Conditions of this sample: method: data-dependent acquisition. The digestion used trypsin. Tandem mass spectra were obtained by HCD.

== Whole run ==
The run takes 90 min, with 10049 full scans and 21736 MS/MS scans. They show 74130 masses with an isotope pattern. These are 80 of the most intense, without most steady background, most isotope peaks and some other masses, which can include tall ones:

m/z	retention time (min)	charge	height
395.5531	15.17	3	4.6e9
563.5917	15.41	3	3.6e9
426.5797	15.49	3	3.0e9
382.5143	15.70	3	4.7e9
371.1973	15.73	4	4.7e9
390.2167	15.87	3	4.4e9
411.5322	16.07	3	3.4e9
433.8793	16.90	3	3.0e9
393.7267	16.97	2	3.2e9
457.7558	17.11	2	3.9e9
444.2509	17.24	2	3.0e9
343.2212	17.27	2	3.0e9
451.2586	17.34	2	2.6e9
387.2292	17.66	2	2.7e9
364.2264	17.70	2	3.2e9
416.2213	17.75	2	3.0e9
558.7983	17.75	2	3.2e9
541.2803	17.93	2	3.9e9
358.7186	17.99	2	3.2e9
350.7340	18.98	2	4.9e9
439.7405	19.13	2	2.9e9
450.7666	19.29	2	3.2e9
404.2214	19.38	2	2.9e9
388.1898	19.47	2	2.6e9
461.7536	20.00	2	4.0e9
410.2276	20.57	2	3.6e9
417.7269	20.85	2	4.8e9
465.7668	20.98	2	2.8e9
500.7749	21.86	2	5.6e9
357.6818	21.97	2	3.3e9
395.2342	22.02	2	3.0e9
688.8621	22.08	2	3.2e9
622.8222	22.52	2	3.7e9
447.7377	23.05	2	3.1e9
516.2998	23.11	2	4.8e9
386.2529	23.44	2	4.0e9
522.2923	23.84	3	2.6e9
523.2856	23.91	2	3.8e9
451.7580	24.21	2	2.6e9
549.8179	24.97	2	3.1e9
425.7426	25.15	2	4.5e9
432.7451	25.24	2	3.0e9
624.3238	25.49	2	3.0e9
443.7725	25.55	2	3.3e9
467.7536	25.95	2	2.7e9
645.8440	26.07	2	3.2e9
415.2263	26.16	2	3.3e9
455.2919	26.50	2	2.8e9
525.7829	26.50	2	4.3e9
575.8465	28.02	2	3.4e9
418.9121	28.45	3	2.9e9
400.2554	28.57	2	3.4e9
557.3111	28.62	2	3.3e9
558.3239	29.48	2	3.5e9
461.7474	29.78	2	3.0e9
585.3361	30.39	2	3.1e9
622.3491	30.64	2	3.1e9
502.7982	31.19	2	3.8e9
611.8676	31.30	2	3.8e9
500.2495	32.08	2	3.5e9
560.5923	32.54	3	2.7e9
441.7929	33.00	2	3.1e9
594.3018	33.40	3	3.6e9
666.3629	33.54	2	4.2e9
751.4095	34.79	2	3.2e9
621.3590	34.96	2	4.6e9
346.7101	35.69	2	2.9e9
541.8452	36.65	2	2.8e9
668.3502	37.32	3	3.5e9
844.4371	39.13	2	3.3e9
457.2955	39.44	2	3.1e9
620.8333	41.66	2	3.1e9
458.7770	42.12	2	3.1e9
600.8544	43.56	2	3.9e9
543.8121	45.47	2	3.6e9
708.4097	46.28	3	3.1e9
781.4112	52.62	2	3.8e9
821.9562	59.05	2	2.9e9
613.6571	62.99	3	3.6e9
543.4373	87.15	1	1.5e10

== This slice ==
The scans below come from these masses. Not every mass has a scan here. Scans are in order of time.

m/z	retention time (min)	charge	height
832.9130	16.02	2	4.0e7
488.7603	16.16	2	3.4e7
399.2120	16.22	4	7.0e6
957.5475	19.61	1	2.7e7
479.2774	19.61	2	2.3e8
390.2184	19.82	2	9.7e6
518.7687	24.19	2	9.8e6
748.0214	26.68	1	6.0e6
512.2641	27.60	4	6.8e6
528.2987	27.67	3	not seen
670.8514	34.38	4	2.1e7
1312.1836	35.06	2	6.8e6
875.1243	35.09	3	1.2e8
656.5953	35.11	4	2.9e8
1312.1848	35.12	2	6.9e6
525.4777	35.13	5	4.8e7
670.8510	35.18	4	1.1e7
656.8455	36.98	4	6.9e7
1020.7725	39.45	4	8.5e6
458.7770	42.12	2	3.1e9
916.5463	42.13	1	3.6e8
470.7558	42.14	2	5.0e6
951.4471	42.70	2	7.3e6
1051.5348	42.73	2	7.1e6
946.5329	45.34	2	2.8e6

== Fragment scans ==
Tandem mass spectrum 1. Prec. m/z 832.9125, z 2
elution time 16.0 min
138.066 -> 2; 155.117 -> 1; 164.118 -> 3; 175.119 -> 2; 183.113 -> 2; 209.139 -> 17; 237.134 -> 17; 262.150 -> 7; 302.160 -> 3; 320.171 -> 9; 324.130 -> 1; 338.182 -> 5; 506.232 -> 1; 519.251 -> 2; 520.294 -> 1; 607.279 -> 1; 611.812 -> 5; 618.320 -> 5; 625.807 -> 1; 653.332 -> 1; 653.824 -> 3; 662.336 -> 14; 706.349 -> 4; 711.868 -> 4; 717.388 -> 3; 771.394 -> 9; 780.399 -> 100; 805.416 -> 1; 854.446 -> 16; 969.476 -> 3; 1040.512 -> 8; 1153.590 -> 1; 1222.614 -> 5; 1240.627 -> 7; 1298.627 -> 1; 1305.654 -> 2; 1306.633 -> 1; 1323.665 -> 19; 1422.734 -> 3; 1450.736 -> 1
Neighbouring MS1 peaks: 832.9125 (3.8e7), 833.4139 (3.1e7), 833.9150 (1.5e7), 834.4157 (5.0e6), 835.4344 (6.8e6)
Top candidate: AFSIDNNANVVSQER selected as M+1
Reliability: very weak, 25%
Next best: none close
Peak identities: 618.320 y5, 717.388 y6, 519.251 y4, 175.119 y1

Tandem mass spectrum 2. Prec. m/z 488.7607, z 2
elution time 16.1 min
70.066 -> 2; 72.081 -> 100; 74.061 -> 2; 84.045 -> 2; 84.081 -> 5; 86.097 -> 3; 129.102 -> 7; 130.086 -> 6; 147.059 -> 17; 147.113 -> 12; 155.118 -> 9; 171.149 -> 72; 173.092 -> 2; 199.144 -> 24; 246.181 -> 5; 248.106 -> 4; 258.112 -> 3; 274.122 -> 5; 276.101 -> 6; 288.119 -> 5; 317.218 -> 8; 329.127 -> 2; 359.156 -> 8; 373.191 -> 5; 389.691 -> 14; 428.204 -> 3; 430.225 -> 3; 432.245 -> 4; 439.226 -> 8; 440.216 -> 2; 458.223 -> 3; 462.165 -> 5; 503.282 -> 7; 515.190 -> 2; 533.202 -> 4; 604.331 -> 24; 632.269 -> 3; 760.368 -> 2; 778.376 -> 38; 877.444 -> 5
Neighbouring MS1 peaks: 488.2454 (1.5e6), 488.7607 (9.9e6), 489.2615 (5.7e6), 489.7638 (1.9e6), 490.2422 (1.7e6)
Top candidate: unknown

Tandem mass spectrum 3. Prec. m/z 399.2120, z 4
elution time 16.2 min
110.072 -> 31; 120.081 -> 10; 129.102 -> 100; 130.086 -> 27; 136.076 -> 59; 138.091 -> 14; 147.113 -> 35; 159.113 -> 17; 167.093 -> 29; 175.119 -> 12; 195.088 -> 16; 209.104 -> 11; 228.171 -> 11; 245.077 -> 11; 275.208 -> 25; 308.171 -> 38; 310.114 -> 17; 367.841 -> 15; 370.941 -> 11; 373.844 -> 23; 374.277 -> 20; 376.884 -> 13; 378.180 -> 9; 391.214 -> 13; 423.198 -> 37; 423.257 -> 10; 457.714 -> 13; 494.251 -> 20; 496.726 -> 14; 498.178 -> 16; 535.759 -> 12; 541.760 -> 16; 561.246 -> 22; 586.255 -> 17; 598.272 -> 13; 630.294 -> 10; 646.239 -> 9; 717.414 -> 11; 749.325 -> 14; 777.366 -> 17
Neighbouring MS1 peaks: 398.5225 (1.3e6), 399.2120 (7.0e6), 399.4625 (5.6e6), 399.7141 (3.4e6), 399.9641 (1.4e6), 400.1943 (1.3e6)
Top candidate: LH(+57.02)DYYKDEVVKK
Reliability: weak, 45%
Next best: (+57.02)-LHDYYKDEVVKK, very weak, 30%
Localization is not certain.
Peak identities, taking the likeliest candidate: 129.102 y1-H2O, 136.076 imm. Y, 308.171 b2, 423.198 b3, 147.113 y1, 110.072 imm. H, 130.086 y1-NH3, 275.208 y2, 561.246 b8^2, 374.277 y3, 494.251 y11^3, 310.114 internal H(+57.02)D, 586.255 b4, 496.726 b7^2, 749.325 b5, 391.214 y9^3, 228.171 internal VK, 245.077 internal DE, 717.414 y6, 370.941 y11^4, 423.257 y7^2

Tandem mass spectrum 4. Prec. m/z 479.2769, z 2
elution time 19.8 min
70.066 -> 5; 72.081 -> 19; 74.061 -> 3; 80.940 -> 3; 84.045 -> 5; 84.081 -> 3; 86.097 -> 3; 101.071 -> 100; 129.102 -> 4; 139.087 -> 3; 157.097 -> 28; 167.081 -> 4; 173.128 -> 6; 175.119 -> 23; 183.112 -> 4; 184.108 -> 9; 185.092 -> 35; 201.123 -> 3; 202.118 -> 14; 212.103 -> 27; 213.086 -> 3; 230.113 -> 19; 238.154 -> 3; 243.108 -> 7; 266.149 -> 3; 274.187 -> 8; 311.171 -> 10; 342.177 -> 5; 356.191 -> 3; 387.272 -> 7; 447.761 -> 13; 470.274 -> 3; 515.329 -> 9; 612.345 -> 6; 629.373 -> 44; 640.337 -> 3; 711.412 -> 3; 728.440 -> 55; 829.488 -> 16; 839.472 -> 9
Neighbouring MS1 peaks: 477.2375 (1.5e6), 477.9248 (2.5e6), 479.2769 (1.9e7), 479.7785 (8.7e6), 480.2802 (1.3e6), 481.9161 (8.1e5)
Top candidate: (+57.02)-ATVNQLVR
Reliability: strong, 85%
Next best: none close
Peak identities: 101.071 a1, 728.440 y6, 629.373 y5, 212.103 b2-H2O, 175.119 y1, 72.081 imm. V, 230.113 b2, 829.488 y7, 202.118 a2, 311.171 b3-H2O, 515.329 y4, 274.187 y2, 243.108 internal NQ, 387.272 y3, 173.128 internal TV-CO, 612.345 y5-NH3, 342.177 internal VNQ, 84.045 imm. Q-NH3, 183.112 internal TV-H2O, 356.191 internal NQL, 86.097 imm. L/I, 470.274 p-H2O^2, 711.412 y6-NH3, 201.123 internal TV, 74.061 imm. T

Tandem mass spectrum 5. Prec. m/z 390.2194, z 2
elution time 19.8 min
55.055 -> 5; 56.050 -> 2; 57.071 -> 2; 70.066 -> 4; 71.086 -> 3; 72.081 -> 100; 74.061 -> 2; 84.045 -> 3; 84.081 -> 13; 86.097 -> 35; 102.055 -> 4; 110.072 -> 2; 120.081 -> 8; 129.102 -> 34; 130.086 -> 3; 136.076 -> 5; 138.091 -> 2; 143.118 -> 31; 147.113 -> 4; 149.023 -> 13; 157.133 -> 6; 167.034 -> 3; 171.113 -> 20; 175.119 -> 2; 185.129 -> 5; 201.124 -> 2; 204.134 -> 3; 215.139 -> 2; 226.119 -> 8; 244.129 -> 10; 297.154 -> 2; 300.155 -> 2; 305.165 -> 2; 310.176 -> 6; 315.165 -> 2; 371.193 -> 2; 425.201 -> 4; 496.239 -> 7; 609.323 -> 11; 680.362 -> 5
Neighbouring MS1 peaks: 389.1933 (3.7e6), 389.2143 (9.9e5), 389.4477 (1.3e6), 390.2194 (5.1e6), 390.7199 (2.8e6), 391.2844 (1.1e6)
Top candidate: VALADKY
Reliability: very strong, 98%
Next best: none close
Peak identities: 72.081 imm. V, 86.097 imm. L/I, 143.118 a2, 171.113 b2, 84.081 imm. K-NH3, 609.323 y5, 244.129 internal DK, 496.239 y4, 310.176 y2, 157.133 internal AL-CO, 185.129 internal AL, 680.362 y6, 136.076 imm. Y, 425.201 y3, 315.165 internal ADK, 305.165 y5^2, 300.155 internal LAD, 371.193 internal ALAD

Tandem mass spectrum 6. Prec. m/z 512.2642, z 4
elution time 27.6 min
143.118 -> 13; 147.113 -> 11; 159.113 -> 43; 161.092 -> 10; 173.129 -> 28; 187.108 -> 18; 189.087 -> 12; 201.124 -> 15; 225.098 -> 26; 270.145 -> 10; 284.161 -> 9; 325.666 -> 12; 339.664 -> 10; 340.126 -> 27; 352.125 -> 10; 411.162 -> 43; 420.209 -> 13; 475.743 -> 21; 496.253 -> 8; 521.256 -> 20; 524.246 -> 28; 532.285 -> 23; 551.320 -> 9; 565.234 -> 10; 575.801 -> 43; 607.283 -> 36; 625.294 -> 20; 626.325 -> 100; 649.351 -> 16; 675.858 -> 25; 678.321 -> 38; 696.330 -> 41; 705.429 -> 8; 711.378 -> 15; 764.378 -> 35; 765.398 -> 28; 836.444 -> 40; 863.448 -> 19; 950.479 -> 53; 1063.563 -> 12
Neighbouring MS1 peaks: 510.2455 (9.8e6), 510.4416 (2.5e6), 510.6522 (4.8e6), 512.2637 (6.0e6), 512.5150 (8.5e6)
Top candidate: SHDALTAVTSLSVDKTSGEK
Reliability: very strong, 99%
Next best: none close
Peak identities: 626.325 y12^2, 950.479 y9, 575.801 y11^2, 159.113 internal SV-CO, 411.162 b4, 696.330 b7, 678.321 b7-H2O, 607.283 b6-H2O, 764.378 y7, 173.129 internal VT-CO, 524.246 b5, 340.126 b3, 225.098 b2, 675.858 y13^2, 532.285 y10^2, 475.743 y9^2, 625.294 b6, 521.256 y5, 863.448 y8, 187.108 internal SV, 649.351 y6, 711.378 y14^2, 201.124 internal VT, 420.209 y4, 189.087 internal TS, 1063.563 y10, 147.113 y1, 161.092 internal TS-CO, 339.664 b7-H2O^2, 496.253 a5

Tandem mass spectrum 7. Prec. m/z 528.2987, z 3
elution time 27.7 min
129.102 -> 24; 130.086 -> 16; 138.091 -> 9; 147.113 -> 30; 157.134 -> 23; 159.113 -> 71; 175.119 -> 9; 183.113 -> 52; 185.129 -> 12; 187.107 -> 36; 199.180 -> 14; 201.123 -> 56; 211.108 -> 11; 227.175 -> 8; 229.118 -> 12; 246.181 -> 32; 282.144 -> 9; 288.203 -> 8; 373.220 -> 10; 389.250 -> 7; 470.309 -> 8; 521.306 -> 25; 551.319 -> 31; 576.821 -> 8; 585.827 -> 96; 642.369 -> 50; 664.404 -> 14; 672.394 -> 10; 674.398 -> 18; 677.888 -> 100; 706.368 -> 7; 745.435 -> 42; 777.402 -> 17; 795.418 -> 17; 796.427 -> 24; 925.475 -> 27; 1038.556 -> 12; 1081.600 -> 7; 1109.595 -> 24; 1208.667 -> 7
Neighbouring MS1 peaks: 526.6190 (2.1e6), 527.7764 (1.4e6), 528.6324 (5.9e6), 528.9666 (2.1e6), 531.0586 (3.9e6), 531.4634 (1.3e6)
Top candidate: EVALENVRPTVEVK
Reliability: very strong, 99%
Next best: none close
Peak identities: 677.888 y12^2, 585.827 y10^2, 201.123 a2, 642.369 y11^2, 246.181 y2, 147.113 y1, 521.306 y9^2, 1109.595 b10, 129.102 y1-H2O, 157.134 internal AL-CO, 130.086 y1-NH3, 229.118 b2, 185.129 internal AL, 211.108 b2-H2O, 672.394 y6, 282.144 b3-H2O, 576.821 y10-H2O^2, 1081.600 a10, 1208.667 b11

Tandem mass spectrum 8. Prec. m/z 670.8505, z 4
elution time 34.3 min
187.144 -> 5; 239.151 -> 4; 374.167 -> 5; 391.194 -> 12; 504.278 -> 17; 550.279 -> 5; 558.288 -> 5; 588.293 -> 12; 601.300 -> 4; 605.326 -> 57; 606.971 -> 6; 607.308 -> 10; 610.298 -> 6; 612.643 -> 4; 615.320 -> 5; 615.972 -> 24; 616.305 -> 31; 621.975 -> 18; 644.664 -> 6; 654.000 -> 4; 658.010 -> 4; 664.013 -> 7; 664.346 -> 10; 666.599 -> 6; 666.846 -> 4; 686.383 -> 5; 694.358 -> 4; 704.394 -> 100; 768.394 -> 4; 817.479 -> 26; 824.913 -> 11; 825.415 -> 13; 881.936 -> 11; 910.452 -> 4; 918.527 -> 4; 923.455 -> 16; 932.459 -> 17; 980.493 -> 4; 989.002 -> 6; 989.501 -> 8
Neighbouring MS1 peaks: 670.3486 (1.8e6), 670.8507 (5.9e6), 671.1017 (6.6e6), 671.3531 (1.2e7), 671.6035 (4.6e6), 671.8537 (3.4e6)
Top candidate: KQVSDGVAHIH(+57.02)ASFNNTIVTITDR
Reliability: very weak, 15%
Next best: KQVSDGVAH(+57.02)IHASFNNTIVTITDR, very weak, 15%
Localization is not certain.
Peak identities, taking the likeliest candidate: 704.394 y6, 605.326 y5, 817.479 y7, 621.975 b17^3, 932.459 b17^2, 504.278 y4, 923.455 b17-H2O^2, 825.415 b15^2 M+1, 588.293 b16^3, 391.194 y3, 824.913 b15^2, 881.936 b16^2, 989.501 b18^2 M+1, 989.002 b18^2, 666.599 p-NH3^4, 550.279 b15^3, 374.167 y3-NH3, 686.383 y6-H2O, 558.288 b5, 768.394 b8-NH3, 666.846 p-NH3^4 M+1, 980.493 b18-NH3^2, 918.527 y8, 239.151 b2-H2O, 694.358 b13^2

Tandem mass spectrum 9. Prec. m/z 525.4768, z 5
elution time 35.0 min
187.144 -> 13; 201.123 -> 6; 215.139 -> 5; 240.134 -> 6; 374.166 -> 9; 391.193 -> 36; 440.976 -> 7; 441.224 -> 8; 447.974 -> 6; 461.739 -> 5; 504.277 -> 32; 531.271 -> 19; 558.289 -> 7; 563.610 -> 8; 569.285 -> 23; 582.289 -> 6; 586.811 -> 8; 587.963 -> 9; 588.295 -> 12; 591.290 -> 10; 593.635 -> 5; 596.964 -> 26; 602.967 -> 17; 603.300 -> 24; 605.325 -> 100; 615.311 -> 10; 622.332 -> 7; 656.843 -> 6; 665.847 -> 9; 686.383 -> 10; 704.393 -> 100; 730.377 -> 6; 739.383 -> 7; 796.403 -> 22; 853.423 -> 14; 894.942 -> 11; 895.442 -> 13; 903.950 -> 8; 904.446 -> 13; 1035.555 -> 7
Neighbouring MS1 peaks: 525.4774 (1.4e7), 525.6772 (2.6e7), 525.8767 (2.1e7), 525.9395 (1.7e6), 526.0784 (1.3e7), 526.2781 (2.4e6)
Top candidate: KQVSDGVAHIHASFNNTIVTITDR
Reliability: very strong, 99%
Next best: none close
Peak identities: 704.393 y6, 605.325 y5, 391.193 y3, 504.277 y4, 603.300 b17^3 M+1, 569.285 b16^3, 796.403 b15^2, 531.271 b15^3, 602.967 b17^3, 853.423 b16^2, 187.144 internal TI-CO, 895.442 b17-NH3^2, 904.446 b17^2 M+1, 588.295 y5-NH3, 894.942 b17-H2O^2, 686.383 y6-H2O, 615.311 b6, 374.166 y3-NH3, 665.847 b13^2, 903.950 b17^2, 586.811 b11^2, 1035.555 b10, 739.383 b14^2, 622.332 b12^2, 558.289 b5, 240.134 b2-NH3, 201.123 internal VT, 656.843 b13-H2O^2, 730.377 b14-H2O^2, 461.739 b9^2, 215.139 internal TI

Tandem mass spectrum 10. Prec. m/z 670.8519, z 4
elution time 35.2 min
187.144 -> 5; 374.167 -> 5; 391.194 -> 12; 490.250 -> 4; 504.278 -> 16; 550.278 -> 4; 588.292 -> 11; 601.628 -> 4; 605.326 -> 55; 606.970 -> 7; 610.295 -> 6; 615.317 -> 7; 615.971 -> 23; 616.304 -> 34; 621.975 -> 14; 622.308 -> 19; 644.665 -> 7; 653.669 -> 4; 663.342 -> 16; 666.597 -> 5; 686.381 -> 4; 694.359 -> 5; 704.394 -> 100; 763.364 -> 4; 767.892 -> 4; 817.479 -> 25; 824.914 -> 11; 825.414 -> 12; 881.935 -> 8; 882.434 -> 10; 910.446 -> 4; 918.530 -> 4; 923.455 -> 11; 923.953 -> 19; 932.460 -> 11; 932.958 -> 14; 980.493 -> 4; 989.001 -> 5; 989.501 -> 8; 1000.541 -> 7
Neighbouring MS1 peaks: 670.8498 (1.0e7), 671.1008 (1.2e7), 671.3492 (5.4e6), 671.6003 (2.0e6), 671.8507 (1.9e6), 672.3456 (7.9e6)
Top candidate: (+57.02)-KQVSDGVAHIHASFNNTIVTITDR
Reliability: very weak, 15%
Next best: K(+57.02)QVSDGVAHIHASFNNTIVTITDR, very weak, 10%; KQVSD(+57.02)GVAHIHASFNNTIVTITDR, very weak, 5%
Localization is not certain.
Peak identities, taking the likeliest candidate: 704.394 y6, 605.326 y5, 817.479 y7, 622.308 b17^3 M+1, 923.953 b17-NH3^2, 504.278 y4, 621.975 b17^3, 932.958 b17^2 M+1, 825.414 b8-NH3, 391.194 y3, 588.292 b16^3, 923.455 b17-H2O^2, 824.914 b15^2, 932.460 b17^2, 882.434 b16^2 M+1, 881.935 b16^2, 989.501 b18^2 M+1, 666.597 p-NH3^4, 374.167 y3-NH3, 989.001 b18^2, 694.359 b13^2, 918.530 y8, 550.278 b15^3, 980.493 b18-NH3^2, 686.381 y6-H2O, 767.892 b14^2, 490.250 b9^2

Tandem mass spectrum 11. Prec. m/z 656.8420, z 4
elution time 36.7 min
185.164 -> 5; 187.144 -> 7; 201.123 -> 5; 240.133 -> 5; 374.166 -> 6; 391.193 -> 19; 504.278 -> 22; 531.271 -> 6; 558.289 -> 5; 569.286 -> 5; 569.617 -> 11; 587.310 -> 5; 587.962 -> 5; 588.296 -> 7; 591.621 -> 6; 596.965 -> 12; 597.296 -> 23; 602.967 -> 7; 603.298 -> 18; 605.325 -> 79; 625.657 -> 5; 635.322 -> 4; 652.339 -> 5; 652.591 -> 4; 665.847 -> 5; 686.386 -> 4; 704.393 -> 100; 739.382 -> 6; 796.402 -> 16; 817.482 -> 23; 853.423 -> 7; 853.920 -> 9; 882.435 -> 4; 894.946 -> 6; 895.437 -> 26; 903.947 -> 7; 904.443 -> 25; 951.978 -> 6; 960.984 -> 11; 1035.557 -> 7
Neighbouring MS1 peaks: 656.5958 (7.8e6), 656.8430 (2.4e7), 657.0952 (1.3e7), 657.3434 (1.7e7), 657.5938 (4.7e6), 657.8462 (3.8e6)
Against scan 9, the neutral mass is about 0.99 Da heavier. Recurring here: scan 9's b13^2, b14^2, b15^2, b15^3, y3, y4, y5 and y6. Shifted by that mass, divided by the ion's charge: scan 9's b16^2 to 853.920, b16^3 to 569.617, b17^2 to 904.443, b17^3 to 603.298.
Top candidate: KQVSDGVAHIHASFNN(+0.98)TIVTITDR
Reliability: moderate, 70%
Next best: KQVSDGVAHIHASFN(+0.98)NTIVTITDR, very weak, 15%
Localization is not certain.
Peak identities, taking the likeliest candidate: 704.393 y6, 605.325 y5, 895.437 b17-H2O^2, 904.443 b17^2, 817.482 y7, 597.296 b6-H2O, 504.278 y4, 391.193 y3, 603.298 b17^3, 796.402 b15^2, 960.984 b18^2, 569.617 b16^3, 853.920 b16^2, 588.296 y5-NH3, 1035.557 b10, 374.166 y3-NH3, 531.271 b15^3, 951.978 b18-H2O^2, 739.382 b14^2, 558.289 b5, 587.310 y5-H2O, 652.339 p-H2O^4, 240.133 b2-NH3, 201.123 internal VT, 665.847 b13^2, 686.386 y6-H2O, 652.591 p-NH3^4

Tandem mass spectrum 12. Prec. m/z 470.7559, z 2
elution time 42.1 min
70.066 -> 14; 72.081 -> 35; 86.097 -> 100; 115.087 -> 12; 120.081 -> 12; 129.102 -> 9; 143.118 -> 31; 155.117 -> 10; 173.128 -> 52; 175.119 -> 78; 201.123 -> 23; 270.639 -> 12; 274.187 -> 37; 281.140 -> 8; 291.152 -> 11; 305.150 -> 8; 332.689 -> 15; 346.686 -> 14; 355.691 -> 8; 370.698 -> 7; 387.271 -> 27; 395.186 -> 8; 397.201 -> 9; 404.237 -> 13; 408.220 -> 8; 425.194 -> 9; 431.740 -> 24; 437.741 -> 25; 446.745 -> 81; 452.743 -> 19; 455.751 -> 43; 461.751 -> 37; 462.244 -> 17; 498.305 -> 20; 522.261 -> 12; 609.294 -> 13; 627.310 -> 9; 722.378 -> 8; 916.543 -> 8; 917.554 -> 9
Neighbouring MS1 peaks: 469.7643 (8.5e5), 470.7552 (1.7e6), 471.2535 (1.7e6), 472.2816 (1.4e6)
Top candidate: SILSELVR, carrying an aluminium ion in place of three protons (+23.958 Da) at an undetermined site
Reliability: strong, 90%
Next best: none close
Peak identities: 86.097 imm. L/I, 175.119 y1, 173.128 a2, 461.751 p-H2O^2, 274.187 y2, 72.081 imm. V, 387.271 y3, 201.123 b2, 462.244 p-NH3^2, 609.294 y5-H2O, 270.639 y4^2, 522.261 y4-H2O, 627.310 y5, 305.150 y5-H2O^2, 722.378 y6-H2O, 370.698 y6^2

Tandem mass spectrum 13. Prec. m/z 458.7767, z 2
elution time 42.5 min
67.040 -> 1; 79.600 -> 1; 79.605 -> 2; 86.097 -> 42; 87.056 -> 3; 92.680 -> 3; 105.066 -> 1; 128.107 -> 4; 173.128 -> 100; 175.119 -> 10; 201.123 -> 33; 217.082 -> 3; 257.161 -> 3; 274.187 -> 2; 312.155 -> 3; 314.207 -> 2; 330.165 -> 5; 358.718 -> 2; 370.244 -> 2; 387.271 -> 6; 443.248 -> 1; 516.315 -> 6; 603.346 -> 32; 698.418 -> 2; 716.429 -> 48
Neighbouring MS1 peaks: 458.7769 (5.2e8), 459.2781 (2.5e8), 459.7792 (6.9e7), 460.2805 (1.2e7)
Compared with scan 12, this peptide measures about 23.96 Da lighter. Recurring here: that scan's b2, y1, y2 and y3. Shifted by that mass, divided by the ion's charge: that scan's y5 to 603.346, y6^2 to 358.718.
Top candidate: SILSELVR
Reliability: very strong, 99%
Next best: none close
Peak identities: 173.128 a2, 716.429 y6, 86.097 imm. L/I, 201.123 b2, 603.346 y5, 175.119 y1, 516.315 y4, 387.271 y3, 330.165 internal LSE, 312.155 internal LSE-H2O, 217.082 internal SE, 257.161 y2-NH3, 358.718 y6^2, 698.418 y6-H2O, 274.187 y2, 314.207 b3, 370.244 y3-NH3, 443.248 internal ILSE

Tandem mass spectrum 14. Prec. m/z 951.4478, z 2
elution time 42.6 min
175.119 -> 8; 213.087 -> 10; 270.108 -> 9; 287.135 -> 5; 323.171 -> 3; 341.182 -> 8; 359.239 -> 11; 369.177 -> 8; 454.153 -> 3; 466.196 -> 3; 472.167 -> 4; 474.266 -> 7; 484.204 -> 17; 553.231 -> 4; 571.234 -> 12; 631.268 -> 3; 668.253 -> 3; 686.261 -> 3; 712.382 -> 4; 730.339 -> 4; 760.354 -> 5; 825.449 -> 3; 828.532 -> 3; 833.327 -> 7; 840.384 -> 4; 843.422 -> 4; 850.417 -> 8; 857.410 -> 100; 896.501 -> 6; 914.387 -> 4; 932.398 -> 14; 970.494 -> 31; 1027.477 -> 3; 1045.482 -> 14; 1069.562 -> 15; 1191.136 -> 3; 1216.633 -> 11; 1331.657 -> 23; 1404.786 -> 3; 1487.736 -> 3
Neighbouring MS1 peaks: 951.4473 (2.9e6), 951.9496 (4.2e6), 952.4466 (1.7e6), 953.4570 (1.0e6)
Top candidate: SDPDGVDFVIPGNDDAIR
Reliability: very strong, 99%
Next best: none close
Peak identities: 857.410 y8, 970.494 y9, 1331.657 y12, 484.204 internal PDGVD, 1069.562 y10, 932.398 b9, 1045.482 b10, 571.234 b6, 1216.633 y11, 359.239 y3, 213.087 internal DP, 270.108 internal PDG, 850.417 y16^2, 369.177 internal PDGV, 175.119 y1, 833.327 b8, 474.266 y4, 760.354 y7, 840.384 y8-NH3, 914.387 b9-H2O, 472.167 b5, 631.268 internal PDGVDF, 668.253 b7-H2O, 1027.477 b10-H2O, 686.261 b7, 454.153 b5-H2O, 1487.736 y14

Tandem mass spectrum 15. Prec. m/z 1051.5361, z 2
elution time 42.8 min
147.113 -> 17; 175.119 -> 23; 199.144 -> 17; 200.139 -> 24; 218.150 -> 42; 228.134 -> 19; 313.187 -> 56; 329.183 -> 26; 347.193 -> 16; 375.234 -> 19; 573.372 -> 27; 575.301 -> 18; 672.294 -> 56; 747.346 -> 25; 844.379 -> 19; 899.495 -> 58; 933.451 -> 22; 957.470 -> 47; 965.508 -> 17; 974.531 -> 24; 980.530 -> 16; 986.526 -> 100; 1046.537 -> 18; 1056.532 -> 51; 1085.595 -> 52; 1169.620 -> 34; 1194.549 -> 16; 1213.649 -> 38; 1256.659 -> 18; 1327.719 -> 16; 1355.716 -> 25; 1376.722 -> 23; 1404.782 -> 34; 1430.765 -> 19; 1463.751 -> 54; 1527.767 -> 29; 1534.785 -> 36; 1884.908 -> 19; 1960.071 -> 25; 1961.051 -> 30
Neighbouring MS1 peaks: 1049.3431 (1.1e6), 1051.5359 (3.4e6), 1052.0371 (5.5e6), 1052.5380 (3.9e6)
Top candidate: D(+57.02)RVEDATLVLSVGDEVEAK
Reliability: weak, 45%
Next best: (+57.02)-DRVEDATLVLSVGDEVEAK, very weak, 15%; DRVE(+57.02)DATLVLSVGDEVEAK, very weak, 10%; DRVED(+57.02)ATLVLSVGDEVEAK, very weak, 10%
Localization is not certain.
Peak identities, taking the likeliest candidate: 672.294 b5, 1056.532 b9, 957.470 b8, 218.150 y2, 1169.620 b10, 1527.767 b14, 329.183 y3-H2O, 1355.716 b12, 747.346 y7, 200.139 y2-H2O, 933.451 y9, 1884.908 b17, 844.379 b7, 1430.765 y14, 1046.537 y10, 575.301 y5, 1256.659 b11, 147.113 y1, 965.508 y18^2, 1327.719 a12, 347.193 y3

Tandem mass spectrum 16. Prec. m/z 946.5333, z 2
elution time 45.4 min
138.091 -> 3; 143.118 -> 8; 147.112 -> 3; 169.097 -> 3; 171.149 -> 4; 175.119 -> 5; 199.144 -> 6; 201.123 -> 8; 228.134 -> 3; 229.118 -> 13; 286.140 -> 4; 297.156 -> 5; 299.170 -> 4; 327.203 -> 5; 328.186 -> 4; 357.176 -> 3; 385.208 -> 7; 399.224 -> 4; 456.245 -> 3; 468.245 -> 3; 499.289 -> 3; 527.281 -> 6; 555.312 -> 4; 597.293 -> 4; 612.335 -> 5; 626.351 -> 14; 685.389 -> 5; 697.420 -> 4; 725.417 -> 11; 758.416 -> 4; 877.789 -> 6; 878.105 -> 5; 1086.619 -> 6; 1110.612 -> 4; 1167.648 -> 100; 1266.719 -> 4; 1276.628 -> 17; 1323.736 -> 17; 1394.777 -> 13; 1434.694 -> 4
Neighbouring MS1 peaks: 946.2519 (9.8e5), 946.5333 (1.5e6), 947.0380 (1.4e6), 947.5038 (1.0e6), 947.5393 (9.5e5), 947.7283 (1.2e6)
Top candidate: VVADIAGVPAQINIAE(+57.02)VR
Reliability: very weak, 35%
Next best: none close
Peak identities: 1167.648 y10, 1323.736 y12, 626.351 b7, 1394.777 y13, 229.118 internal DI, 725.417 b8, 201.123 internal DI-CO, 385.208 b4, 199.144 b2, 297.156 internal PAQ, 175.119 y1, 399.224 internal VADI, 286.140 internal E(+57.02)V, 1266.719 y11, 758.416 y6, 171.149 a2, 697.420 a8, 299.170 internal NIA, 228.134 internal IN, 357.176 internal AE(+57.02)V, 169.097 internal PA

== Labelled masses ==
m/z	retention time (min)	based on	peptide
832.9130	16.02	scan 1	AFSIDNNANVVSQER selected as M+1 (only a guess)
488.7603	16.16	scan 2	not assigned
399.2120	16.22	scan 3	LH(+57.02)DYYKDEVVKK (only a guess)
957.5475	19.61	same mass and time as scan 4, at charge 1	(+57.02)-ATVNQLVR
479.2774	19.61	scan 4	(+57.02)-ATVNQLVR
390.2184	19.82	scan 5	VALADKY
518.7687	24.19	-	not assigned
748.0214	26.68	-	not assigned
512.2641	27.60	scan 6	SHDALTAVTSLSVDKTSGEK
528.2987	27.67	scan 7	EVALENVRPTVEVK
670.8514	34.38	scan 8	KQVSDGVAHIH(+57.02)ASFNNTIVTITDR (only a guess)
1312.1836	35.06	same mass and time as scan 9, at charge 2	KQVSDGVAHIHASFNNTIVTITDR
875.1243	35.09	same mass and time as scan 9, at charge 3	KQVSDGVAHIHASFNNTIVTITDR
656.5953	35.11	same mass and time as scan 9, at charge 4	KQVSDGVAHIHASFNNTIVTITDR
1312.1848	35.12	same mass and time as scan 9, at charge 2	KQVSDGVAHIHASFNNTIVTITDR
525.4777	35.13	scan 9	KQVSDGVAHIHASFNNTIVTITDR
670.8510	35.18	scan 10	(+57.02)-KQVSDGVAHIHASFNNTIVTITDR (only a guess)
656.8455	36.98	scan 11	KQVSDGVAHIHASFNN(+0.98)TIVTITDR (site uncertain)
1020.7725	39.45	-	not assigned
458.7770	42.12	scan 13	SILSELVR
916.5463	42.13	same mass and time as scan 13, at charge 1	SILSELVR
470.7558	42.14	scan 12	SILSELVR with an aluminium ion in place of three protons (+23.958 Da); the site is not settled
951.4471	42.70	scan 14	SDPDGVDFVIPGNDDAIR
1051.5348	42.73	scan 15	D(+57.02)RVEDATLVLSVGDEVEAK (site uncertain)
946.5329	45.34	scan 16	VVADIAGVPAQINIAE(+57.02)VR (only a guess)